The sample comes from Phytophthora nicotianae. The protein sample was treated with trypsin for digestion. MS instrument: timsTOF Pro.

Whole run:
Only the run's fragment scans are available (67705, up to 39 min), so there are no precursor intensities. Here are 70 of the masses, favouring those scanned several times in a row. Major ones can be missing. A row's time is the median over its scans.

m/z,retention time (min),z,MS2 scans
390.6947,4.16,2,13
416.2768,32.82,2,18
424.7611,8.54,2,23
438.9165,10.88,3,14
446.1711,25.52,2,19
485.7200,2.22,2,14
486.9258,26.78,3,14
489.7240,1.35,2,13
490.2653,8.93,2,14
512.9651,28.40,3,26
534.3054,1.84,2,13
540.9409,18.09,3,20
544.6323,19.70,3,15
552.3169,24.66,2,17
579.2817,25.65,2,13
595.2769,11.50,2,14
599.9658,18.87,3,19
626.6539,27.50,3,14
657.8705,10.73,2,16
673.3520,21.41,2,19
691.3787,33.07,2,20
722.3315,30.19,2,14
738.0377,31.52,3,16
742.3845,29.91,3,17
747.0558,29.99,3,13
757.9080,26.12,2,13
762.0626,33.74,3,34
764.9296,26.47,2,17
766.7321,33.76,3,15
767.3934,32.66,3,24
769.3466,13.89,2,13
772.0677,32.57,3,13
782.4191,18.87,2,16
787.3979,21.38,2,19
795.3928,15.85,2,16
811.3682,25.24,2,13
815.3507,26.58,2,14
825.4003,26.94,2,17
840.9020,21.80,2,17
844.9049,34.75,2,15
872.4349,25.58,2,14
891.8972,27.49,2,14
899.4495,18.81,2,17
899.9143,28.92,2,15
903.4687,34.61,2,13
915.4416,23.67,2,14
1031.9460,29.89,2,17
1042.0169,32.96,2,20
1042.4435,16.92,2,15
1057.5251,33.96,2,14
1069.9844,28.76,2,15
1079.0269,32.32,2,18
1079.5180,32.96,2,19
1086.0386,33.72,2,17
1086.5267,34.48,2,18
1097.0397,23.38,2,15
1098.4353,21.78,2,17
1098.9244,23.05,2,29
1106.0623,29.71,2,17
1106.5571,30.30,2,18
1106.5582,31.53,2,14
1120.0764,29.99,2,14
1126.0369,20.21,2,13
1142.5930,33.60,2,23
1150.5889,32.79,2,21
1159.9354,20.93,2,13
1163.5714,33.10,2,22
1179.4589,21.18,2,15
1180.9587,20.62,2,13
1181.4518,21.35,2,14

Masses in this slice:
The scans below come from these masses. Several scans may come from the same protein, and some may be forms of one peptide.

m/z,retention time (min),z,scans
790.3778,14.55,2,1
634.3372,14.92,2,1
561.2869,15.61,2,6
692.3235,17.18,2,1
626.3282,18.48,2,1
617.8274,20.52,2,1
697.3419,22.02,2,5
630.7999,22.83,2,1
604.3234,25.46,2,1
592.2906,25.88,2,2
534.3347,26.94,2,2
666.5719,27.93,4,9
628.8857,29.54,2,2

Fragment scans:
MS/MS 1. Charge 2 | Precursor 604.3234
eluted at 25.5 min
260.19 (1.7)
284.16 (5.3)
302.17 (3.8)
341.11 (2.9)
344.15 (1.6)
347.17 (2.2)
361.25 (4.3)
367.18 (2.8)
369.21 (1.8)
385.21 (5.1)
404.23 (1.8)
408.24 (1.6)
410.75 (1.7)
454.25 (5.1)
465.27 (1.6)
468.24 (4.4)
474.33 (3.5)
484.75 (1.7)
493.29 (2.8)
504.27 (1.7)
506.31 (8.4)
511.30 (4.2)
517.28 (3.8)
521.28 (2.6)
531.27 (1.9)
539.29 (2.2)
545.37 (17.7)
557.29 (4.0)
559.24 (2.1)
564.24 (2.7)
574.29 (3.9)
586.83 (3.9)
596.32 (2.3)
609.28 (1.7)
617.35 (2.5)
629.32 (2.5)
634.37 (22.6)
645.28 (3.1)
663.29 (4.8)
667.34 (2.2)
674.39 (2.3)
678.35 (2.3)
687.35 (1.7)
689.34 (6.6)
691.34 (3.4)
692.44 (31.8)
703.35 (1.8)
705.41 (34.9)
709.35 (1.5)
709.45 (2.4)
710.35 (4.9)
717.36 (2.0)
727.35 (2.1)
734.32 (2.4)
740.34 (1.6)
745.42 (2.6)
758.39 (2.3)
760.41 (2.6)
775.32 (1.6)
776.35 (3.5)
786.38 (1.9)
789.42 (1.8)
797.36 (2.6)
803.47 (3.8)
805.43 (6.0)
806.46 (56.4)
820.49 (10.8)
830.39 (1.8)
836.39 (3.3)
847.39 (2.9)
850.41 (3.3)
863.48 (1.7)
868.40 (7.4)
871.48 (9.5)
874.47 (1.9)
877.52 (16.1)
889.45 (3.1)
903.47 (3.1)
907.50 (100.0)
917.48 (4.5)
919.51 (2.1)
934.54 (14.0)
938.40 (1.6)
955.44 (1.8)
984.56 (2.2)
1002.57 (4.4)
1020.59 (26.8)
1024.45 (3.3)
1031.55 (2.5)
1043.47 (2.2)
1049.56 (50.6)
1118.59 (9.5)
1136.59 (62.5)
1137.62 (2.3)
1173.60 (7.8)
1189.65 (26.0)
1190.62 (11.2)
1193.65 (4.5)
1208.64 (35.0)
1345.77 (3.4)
What each peak is:
361.25  y(3) +ITK
474.33  y(4) +L
545.37  y(5) +A
692.44  y(6) +F
820.49  y(7) +Q
410.75  y(7)(2+)
877.52  y(8) +G
934.54  y(9) +G
1049.56  y(10) +N(deam)
1136.59  y(11) +S
663.29  b(7)
734.32  b(8) +A
847.39  b(9) +L
803.47  y(7)-NH3
1031.55  y(10)-H2O
1118.59  y(11)-H2O
645.28  b(7)-H2O
Likeliest peptide: ASN(deam)GGQFALITK
Certainty: 99%
Source protein: Glutamate dehydrogenase (AM587_10005866, W2LM18)

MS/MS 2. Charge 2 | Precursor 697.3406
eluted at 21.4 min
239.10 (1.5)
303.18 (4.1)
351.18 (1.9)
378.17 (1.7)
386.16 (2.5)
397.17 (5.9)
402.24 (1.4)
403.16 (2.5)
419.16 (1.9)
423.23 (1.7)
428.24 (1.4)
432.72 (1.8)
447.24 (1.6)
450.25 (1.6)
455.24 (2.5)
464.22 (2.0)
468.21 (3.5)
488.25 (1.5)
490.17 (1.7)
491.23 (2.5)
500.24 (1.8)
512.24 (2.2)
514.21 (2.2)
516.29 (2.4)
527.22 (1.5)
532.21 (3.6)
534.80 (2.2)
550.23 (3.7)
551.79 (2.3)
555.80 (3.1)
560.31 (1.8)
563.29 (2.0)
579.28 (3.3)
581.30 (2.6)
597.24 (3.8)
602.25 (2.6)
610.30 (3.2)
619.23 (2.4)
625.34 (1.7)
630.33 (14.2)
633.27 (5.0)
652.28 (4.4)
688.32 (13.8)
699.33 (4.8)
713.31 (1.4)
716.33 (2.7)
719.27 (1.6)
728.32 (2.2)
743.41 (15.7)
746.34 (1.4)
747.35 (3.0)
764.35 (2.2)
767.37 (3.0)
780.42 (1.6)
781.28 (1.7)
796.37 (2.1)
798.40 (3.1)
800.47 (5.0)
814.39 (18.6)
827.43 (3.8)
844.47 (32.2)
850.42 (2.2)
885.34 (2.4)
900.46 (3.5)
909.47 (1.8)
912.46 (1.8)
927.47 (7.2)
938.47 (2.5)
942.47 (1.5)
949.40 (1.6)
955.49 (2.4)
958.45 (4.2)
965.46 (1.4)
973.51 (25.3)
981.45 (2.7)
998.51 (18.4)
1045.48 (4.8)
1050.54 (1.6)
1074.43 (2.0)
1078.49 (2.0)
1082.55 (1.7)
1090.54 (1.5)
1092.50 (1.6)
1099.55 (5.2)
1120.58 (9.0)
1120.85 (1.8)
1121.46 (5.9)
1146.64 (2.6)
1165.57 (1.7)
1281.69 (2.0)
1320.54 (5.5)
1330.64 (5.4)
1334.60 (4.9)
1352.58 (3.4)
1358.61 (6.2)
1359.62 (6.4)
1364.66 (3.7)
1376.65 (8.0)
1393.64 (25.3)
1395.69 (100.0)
What each peak is:
303.18  y(2) +QR
402.24  y(3) +V
516.29  y(4) +N
630.33  y(5) +N
743.41  y(6) +L
844.47  y(7) +T
973.51  y(8) +E
1120.58  y(9) +F
764.35  b(7)
827.43  y(7)-NH3
955.49  y(8)-H2O
551.79  y(9)-H2O(2+)
403.16  b(4)-H2O
532.21  b(5)-H2O
746.34  b(7)-H2O
378.17  TFE internal
Likeliest peptide: DGTFETLNNVQR
Certainty: 99%
Source protein: P-type ATPase (P-ATPase) Superfamily (AM587_10011564, W2FVP8)

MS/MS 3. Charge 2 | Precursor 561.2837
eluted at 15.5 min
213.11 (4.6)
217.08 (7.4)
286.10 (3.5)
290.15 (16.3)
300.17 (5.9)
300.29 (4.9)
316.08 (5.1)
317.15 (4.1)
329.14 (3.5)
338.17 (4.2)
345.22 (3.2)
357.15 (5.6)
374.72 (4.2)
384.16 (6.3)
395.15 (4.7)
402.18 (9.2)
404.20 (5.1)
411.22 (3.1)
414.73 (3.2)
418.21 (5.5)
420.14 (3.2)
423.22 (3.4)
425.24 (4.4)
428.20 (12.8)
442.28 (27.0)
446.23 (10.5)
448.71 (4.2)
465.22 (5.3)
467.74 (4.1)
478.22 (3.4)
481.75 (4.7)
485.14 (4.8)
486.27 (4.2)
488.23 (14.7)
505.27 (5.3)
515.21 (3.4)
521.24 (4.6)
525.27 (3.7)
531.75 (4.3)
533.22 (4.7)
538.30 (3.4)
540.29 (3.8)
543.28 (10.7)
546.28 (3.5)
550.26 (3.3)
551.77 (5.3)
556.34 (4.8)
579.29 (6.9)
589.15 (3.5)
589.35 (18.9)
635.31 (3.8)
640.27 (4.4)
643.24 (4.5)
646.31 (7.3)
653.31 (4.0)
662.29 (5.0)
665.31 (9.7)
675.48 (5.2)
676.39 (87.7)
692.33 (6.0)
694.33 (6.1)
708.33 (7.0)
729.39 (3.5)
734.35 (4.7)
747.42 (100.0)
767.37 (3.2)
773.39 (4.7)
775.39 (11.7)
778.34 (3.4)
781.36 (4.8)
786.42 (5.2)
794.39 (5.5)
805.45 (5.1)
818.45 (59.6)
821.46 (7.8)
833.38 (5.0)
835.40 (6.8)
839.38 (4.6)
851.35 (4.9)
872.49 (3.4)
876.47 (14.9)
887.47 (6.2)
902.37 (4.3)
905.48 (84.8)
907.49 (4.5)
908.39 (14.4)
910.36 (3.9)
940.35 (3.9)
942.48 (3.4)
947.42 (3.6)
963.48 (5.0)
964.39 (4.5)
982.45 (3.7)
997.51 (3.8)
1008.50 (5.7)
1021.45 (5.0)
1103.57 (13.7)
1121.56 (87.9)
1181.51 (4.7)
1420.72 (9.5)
What each peak is:
345.22  y(3) +VAR
442.28  y(4) +P
589.35  y(5) +F
676.39  y(6) +S
747.42  y(7) +A
818.45  y(8) +A
905.48  y(9) +S
217.08  b(2) +SE
533.22  b(6)
425.24  y(4)-NH3
729.39  y(7)-H2O
887.47  y(9)-H2O
286.10  b(3)-H2O
515.21  b(6)-H2O
1121.56  precursor
317.15  SAAS internal
Likeliest peptide: SESAASFPVAR
Certainty: 99%
Source protein: Tetraspanin (L917_11108, W2KY70)

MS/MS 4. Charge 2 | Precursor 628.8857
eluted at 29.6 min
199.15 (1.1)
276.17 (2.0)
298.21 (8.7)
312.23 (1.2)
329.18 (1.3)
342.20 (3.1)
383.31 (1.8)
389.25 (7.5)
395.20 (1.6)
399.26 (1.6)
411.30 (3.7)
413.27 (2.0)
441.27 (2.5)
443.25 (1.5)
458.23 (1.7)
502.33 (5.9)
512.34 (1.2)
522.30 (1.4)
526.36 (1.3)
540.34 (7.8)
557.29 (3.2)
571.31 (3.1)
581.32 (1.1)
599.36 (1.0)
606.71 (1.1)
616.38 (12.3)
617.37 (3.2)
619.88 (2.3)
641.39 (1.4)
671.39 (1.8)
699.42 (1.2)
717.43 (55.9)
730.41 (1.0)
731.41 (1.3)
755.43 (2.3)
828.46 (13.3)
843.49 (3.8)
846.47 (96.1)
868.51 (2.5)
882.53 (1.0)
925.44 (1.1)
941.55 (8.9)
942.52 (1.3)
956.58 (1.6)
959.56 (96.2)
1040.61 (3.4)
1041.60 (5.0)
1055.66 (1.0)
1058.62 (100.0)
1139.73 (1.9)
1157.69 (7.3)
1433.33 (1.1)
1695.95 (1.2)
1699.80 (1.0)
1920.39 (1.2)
What each peak is:
389.25  y(3) +ITR
502.33  y(4) +I
616.38  y(5) +N
717.43  y(6) +T
846.47  y(7) +E
959.56  y(8) +L
1058.62  y(9) +V
1157.69  y(10) +V
199.15  b(2) +VV
298.21  b(3) +V
411.30  b(4) +L
540.34  b(5) +E
641.39  b(6) +T
755.43  b(7) +N
868.51  b(8) +I
699.42  y(6)-H2O
828.46  y(7)-H2O
941.55  y(8)-H2O
942.52  y(8)-NH3
1040.61  y(9)-H2O
1041.60  y(9)-NH3
512.34  a(5)
619.88  precursor-H2O(2+)
312.23  VVL internal
329.18  TNI internal
342.20  VLE internal
441.27  VVLE internal
443.25  VLET internal
Likeliest peptide: VVVLETNIITR
Certainty: 99%
Source protein: Tetraspanin (L917_11108, W2KY70)

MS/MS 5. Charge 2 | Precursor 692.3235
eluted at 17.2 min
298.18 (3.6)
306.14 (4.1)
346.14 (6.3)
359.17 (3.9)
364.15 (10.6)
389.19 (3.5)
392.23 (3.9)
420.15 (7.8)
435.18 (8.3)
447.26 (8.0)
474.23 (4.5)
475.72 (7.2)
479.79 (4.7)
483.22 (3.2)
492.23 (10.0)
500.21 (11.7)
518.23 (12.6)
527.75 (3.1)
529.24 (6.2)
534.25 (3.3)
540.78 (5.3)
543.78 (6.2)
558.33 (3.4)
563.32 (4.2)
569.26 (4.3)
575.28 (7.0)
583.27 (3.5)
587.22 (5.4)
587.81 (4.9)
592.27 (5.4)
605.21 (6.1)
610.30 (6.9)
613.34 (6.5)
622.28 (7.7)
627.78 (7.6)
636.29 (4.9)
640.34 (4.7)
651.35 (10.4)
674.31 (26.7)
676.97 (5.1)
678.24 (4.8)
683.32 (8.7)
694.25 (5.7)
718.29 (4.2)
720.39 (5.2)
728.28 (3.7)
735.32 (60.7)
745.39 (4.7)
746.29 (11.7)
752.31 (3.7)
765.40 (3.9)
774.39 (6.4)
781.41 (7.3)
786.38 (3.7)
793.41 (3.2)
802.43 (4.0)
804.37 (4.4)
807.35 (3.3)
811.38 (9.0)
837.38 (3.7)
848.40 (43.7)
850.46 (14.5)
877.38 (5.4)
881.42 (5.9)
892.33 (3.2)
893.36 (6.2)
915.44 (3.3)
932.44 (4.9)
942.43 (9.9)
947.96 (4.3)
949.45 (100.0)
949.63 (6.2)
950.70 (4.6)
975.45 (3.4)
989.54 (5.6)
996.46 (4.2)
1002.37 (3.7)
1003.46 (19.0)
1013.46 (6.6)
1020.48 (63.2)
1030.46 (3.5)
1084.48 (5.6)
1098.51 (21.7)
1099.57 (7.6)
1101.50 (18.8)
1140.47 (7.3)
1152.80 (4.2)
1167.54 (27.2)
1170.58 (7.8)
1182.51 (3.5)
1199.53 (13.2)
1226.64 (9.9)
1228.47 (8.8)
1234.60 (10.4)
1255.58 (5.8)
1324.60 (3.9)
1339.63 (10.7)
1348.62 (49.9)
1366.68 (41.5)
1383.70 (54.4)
What each peak is:
492.23  y(4)
735.32  y(6) +NE
848.40  y(7) +L
949.45  y(8) +T
1020.48  y(9) +A
1167.54  y(10) +F
364.15  b(3) +ESF
435.18  b(4) +A
474.23  y(4)-H2O
718.29  y(6)-NH3
932.44  y(8)-NH3
1003.46  y(9)-NH3
575.28  y(10)-H2O(2+)
346.14  b(3)-H2O
518.23  b(5)-H2O
975.45  b(9)-H2O
683.32  precursor-H2O(2+)
Likeliest peptide: ESFATLNETDEK
Certainty: 95%
Source protein: P-type ATPase (P-ATPase) Superfamily (AM587_10011564, W2FVP8)

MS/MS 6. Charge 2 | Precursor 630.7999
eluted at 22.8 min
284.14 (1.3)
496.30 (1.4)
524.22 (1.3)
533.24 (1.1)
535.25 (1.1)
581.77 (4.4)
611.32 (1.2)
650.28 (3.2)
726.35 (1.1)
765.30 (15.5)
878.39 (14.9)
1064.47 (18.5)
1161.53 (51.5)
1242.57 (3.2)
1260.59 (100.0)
What each peak is:
535.25  y(5)
650.28  y(6) +D
765.30  y(7) +D
878.39  y(8) +I
1064.47  y(9) +W
1161.53  y(10) +P
496.30  b(4)
611.32  b(5) +D
726.35  b(6) +D
524.22  y(9)-NH3(2+)
1260.59  precursor
Likeliest peptide: VPWIDDEGSSR
Certainty: 99%
Source protein: Glutamate dehydrogenase (AM587_10005866, W2LM18)

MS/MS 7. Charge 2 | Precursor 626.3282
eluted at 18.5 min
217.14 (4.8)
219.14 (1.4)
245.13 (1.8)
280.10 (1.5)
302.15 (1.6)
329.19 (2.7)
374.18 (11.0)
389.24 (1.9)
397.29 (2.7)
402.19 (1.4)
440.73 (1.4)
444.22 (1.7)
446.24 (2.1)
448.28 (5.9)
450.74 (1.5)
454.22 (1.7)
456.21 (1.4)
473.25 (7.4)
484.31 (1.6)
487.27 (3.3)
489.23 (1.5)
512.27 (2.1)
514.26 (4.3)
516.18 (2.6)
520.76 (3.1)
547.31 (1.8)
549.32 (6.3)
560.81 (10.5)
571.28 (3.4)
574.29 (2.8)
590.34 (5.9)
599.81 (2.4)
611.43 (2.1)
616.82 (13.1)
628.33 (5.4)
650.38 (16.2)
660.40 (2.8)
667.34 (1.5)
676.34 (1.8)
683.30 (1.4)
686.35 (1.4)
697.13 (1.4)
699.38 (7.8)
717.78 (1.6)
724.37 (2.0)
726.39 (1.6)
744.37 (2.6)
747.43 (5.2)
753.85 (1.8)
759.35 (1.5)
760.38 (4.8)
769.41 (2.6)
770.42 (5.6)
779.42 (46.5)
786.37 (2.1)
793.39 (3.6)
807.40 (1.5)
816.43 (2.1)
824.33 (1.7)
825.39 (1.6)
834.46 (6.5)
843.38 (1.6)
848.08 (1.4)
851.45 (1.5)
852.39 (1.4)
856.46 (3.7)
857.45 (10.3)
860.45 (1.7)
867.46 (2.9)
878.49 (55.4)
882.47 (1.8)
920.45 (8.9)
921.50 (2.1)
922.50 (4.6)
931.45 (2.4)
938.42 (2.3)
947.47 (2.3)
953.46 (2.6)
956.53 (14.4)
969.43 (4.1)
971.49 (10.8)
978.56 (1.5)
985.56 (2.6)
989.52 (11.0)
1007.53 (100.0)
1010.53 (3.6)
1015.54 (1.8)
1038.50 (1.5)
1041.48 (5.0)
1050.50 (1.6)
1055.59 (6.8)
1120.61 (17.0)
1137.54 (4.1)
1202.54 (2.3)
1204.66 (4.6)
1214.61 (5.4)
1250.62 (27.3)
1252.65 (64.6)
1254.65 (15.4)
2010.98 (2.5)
What each peak is:
448.28  y(4)
549.32  y(5) +T
650.38  y(6) +T
779.42  y(7) +E
878.49  y(8) +V
1007.53  y(9) +E
1120.61  y(10) +I
560.81  y(10)(2+)
245.13  b(2) +MI
374.18  b(3) +E
473.25  b(4) +V
989.52  y(9)-H2O
786.37  b(7)-H2O
217.14  a(2)
Likeliest peptide: MIEVETTTVTK
Certainty: 99%
Source protein: ABC transporter family G domain-containing protein (L914_02522, W2NZT2)
Probable second peptide in the scan: LESSSSLSALEK/2 at m/z 625.83, with y(3) 389.24, y(5) 547.31, y(6) 660.40, y(8) 834.46, y(9) 921.50

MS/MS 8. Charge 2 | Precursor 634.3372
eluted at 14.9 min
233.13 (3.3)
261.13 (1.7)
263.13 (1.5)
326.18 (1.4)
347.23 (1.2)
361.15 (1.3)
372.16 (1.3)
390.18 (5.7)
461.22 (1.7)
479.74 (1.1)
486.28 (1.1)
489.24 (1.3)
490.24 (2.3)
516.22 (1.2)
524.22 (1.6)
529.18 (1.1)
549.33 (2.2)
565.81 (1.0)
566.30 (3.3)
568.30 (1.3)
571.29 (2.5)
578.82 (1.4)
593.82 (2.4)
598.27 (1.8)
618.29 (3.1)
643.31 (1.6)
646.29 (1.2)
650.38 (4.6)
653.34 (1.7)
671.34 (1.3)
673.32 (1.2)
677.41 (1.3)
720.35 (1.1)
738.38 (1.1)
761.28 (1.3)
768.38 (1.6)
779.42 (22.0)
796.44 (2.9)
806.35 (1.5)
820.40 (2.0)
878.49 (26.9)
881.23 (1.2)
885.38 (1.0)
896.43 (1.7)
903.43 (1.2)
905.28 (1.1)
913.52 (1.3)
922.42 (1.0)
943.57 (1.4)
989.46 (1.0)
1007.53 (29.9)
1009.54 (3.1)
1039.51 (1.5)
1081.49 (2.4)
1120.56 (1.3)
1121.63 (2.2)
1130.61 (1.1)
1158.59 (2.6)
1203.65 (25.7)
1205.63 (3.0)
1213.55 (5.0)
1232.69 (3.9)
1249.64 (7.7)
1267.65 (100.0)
Compared with scan 7, this peptide measures about 16.02 Da heavier. Shared peaks include scan 7's y(5), y(6), y(7), y(8) and y(9).
What each peak is:
347.23  y(3) +VTK
549.33  y(5) +TT
650.38  y(6) +T
779.42  y(7) +E
878.49  y(8) +V
1007.53  y(9) +E
261.13  b(2) +M(ox)I
390.18  b(3) +E
489.24  b(4) +V
618.29  b(5) +E
372.16  b(3)-H2O
903.43  b(8)-H2O
233.13  a(2)
1267.65  precursor
Likeliest peptide: M(ox)IEVETTTVTK
Certainty: 90%
Source protein: ABC transporter family G domain-containing protein (L914_02522, W2NZT2)

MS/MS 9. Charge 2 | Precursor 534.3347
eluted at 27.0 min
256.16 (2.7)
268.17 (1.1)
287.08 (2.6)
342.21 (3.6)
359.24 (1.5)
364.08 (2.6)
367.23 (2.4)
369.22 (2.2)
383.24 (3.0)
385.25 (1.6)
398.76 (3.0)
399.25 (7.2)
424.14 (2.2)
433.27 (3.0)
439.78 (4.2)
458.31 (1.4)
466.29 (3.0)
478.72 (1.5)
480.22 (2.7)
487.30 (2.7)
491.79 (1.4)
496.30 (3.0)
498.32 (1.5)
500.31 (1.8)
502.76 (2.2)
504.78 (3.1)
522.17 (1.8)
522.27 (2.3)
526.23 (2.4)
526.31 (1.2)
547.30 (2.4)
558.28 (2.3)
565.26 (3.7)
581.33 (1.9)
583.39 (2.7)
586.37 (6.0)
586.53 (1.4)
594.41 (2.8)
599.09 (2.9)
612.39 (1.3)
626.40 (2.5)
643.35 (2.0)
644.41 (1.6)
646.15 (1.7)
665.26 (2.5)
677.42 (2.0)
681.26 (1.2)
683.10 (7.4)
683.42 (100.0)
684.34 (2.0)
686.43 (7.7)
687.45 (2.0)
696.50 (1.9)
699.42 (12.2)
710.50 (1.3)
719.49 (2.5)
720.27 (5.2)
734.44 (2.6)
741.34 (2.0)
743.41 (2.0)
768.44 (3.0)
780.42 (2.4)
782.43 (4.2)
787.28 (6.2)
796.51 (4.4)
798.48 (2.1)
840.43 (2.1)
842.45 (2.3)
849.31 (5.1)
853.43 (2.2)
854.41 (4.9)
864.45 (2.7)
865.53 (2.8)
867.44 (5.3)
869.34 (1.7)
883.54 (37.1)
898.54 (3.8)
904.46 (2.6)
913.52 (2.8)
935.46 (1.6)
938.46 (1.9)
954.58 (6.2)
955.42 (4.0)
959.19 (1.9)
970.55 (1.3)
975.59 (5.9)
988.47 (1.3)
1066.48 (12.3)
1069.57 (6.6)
What each peak is:
359.24  y(3) +IAR
487.30  y(4) +Q
586.37  y(5) +V
683.42  y(6) +P
342.21  y(6)(2+)
796.51  y(7) +L
398.76  y(7)(2+)
883.54  y(8) +S
954.58  y(9) +A
865.53  y(8)-H2O
433.27  y(8)-H2O(2+)
367.23  b(4)-H2O
Likeliest peptide: IASLPVQIAR
Certainty: 99%
Source protein: Uncharacterized protein (L914_19417, W2I0B8)

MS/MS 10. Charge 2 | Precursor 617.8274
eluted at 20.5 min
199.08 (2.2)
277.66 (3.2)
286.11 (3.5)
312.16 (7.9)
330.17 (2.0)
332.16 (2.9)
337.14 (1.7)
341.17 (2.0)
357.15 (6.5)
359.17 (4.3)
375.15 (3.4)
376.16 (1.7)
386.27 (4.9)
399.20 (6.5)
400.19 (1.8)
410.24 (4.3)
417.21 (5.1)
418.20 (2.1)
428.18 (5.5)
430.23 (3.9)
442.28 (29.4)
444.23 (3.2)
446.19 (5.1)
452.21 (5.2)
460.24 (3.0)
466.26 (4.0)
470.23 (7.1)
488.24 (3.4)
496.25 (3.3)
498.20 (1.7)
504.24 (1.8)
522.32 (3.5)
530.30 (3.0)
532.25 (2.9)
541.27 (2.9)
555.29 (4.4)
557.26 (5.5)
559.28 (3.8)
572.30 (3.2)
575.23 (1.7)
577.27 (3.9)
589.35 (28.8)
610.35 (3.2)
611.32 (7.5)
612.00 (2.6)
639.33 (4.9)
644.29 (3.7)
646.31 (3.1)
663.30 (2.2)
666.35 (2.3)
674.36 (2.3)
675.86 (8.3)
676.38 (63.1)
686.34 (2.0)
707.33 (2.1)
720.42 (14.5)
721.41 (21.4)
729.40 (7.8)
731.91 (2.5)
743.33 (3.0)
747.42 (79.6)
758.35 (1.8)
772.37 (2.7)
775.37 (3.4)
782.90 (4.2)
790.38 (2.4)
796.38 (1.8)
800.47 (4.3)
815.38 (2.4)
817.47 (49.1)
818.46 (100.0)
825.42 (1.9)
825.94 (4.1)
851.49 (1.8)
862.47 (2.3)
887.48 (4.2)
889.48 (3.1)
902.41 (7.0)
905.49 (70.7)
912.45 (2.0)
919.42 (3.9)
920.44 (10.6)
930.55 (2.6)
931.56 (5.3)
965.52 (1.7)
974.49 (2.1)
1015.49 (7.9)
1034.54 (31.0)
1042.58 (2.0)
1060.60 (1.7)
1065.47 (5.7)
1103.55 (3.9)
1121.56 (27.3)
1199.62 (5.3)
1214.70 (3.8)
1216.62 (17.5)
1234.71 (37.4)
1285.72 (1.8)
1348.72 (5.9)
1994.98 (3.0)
Compared with scan 3, this peptide measures about 113.09 Da heavier. Recurring here: that scan's y(4), y(5), y(6), y(7), y(8) and y(9). Moved by the same mass: that scan's b(2) to 330.17 (b(3) here), b(6) to 646.31 (b(7) here).
What each peak is:
442.28  y(4)
589.35  y(5) +F
676.38  y(6) +S
747.42  y(7) +A
818.46  y(8) +A
905.49  y(9) +S
1034.54  y(10) +E
1121.56  y(11) +S
330.17  b(3) +LSE
488.24  b(5) +SA
559.28  b(6) +A
646.31  b(7) +S
729.40  y(7)-H2O
887.48  y(9)-H2O
1103.55  y(11)-H2O
312.16  b(3)-H2O
470.23  b(5)-H2O
541.27  b(6)-H2O
775.37  b(8)-H2O
460.24  a(5)
332.16  SFP internal
375.15  SESA internal
Likeliest peptide: LSESAASFPVAR
Certainty: 99%
Source protein: Tetraspanin (L917_11108, W2KY70)
Probable second peptide in the scan: QASTIAM(ox)AELPPTHPIR/3 at m/z 616.99, with y(6) 720.42, b(8) 790.38, y(7) 817.47, b(9) 919.42, y(8) 930.55

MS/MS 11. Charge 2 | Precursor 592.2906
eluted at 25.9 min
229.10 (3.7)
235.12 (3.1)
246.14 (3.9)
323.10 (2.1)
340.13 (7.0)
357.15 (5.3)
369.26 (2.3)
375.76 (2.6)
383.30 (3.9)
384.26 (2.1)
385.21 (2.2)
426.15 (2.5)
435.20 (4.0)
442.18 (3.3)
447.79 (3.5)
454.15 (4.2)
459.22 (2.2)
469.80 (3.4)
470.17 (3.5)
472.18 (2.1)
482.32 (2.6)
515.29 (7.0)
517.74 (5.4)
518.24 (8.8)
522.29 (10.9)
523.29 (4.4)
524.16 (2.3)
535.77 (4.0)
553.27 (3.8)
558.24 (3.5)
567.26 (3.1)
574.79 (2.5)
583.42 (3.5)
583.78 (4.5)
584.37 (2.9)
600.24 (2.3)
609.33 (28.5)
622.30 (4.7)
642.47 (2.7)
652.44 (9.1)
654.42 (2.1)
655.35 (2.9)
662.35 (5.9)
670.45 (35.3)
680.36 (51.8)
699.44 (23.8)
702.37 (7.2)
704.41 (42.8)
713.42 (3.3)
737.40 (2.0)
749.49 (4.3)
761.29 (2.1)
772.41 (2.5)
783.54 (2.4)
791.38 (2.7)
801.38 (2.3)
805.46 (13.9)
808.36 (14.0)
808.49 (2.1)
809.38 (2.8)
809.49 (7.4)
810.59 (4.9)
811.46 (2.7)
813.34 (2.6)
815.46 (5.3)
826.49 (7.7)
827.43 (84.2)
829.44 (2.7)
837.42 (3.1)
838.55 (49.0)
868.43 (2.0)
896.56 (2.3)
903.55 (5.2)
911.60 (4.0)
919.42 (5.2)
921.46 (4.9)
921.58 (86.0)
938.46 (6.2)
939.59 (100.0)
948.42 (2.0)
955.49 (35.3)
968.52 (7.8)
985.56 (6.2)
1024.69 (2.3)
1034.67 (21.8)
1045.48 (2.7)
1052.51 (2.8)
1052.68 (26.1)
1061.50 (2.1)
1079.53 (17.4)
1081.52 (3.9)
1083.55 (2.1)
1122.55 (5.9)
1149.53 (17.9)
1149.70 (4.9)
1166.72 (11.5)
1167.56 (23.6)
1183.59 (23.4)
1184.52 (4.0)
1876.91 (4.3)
What each peak is: -
Likeliest peptide: none found

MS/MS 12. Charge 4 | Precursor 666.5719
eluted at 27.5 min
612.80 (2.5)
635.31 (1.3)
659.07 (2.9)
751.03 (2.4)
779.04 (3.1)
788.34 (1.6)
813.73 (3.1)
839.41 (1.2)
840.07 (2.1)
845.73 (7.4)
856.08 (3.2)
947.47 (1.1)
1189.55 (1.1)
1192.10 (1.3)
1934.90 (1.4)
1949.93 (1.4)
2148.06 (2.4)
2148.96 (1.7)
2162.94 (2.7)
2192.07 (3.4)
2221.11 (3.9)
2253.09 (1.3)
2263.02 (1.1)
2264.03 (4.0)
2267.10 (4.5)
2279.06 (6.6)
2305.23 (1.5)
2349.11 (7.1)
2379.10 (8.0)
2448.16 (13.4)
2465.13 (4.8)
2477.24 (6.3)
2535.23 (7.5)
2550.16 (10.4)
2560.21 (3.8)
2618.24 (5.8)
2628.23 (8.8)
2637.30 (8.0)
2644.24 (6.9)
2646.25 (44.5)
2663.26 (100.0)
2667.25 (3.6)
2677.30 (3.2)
What each peak is: -
Likeliest peptide: unknown

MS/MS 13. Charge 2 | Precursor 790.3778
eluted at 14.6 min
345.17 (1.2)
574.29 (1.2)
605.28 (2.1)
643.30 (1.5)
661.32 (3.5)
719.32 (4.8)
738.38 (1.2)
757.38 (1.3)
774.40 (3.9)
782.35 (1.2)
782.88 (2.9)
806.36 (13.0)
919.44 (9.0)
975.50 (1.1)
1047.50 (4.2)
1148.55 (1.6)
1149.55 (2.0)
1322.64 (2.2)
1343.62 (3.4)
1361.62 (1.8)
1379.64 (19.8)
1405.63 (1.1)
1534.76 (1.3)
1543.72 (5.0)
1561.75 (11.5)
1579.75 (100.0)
What each peak is:
605.28  y(5)
719.32  y(6) +N
806.36  y(7) +S
919.44  y(8) +L
1047.50  y(9) +Q
1148.55  y(10) +T
1379.64  y(13) +GSS
345.17  b(4)
661.32  b(7) +STQ
774.40  b(8) +L
1361.62  y(13)-H2O
643.30  b(7)-H2O
757.38  b(8)-NH3
1579.75  precursor
1149.55  y(10) iso1
Likeliest peptide: SLGSSTQLSNDEVDK
Certainty: 99%
Source protein: Glutamate dehydrogenase (AM587_10005866, W2LM18)

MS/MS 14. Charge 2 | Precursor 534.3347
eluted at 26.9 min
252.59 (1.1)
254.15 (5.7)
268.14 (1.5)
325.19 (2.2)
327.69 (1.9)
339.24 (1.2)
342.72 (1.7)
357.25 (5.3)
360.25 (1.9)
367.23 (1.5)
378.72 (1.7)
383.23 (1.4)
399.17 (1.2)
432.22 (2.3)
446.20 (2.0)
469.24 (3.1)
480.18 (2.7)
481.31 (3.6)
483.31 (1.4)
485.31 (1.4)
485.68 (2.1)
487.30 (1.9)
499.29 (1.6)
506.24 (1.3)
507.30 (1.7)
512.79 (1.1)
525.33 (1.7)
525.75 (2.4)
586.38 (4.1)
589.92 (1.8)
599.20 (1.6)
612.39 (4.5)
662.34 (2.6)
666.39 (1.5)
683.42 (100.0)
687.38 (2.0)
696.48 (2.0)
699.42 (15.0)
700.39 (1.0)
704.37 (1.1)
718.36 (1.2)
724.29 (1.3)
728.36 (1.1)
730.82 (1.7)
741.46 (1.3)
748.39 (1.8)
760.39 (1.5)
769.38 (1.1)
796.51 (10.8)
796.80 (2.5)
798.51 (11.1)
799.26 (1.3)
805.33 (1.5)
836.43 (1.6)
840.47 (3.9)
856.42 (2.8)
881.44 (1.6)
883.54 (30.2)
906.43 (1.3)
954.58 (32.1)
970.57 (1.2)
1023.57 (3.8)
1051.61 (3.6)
Same precursor as scan 9 and at about the same time. The peaks in common include scan 9's y(4), y(5), y(6), y(7), y(8) and y(9).
What each peak is:
487.30  y(4)
586.38  y(5) +V
683.42  y(6) +P
796.51  y(7) +L
883.54  y(8) +S
954.58  y(9) +A
254.15  b(3)-H2O
367.23  b(4)-H2O
525.33  precursor-H2O(2+)
325.19  PVQ internal
Likeliest peptide: IASLPVQIAR
Certainty: 99%
Source protein: Uncharacterized protein (L914_19417, W2I0B8)

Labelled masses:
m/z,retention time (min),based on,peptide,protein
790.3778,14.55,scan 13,SLGSSTQLSNDEVDK,Glutamate dehydrogenase (W2LM18)
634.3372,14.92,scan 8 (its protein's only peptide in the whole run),M(ox)IEVETTTVTK,ABC transporter family G domain-containing protein (W2NZT2) (rests on one peptide)
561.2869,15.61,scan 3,SESAASFPVAR,Tetraspanin (W2KY70)
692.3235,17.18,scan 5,ESFATLNETDEK,P-type ATPase (P-ATPase) Superfamily (W2FVP8)
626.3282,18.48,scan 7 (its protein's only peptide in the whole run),MIEVETTTVTK,ABC transporter family G domain-containing protein (W2NZT2) (rests on one peptide)
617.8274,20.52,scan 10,LSESAASFPVAR,Tetraspanin (W2KY70)
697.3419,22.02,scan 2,DGTFETLNNVQR,P-type ATPase (P-ATPase) Superfamily (W2FVP8)
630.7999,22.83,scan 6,VPWIDDEGSSR,Glutamate dehydrogenase (W2LM18)
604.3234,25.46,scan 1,ASN(deam)GGQFALITK,Glutamate dehydrogenase (W2LM18)
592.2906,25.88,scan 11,no label,-
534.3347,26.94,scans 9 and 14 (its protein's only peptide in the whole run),IASLPVQIAR,Uncharacterized protein (W2I0B8) (rests on one peptide)
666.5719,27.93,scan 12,no label,-
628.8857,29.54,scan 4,VVVLETNIITR,Tetraspanin (W2KY70)

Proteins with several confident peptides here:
- Scans 1, 6 and 13: 3 peptides of Glutamate dehydrogenase (AM587_10005866, W2LM18). These scans cover residues 114-124 and 420-446 of its 494 residues.
- Scans 2 and 5: 2 peptides of P-type ATPase (P-ATPase) Superfamily (AM587_10011564, W2FVP8). These scans cover residues 102-113 and 648-659 of its 1201 residues.
- Scans 3, 4 and 10: 3 peptides of Tetraspanin (L917_11108, W2KY70). These scans cover residues 46-57 and 177-187 of its 340 residues.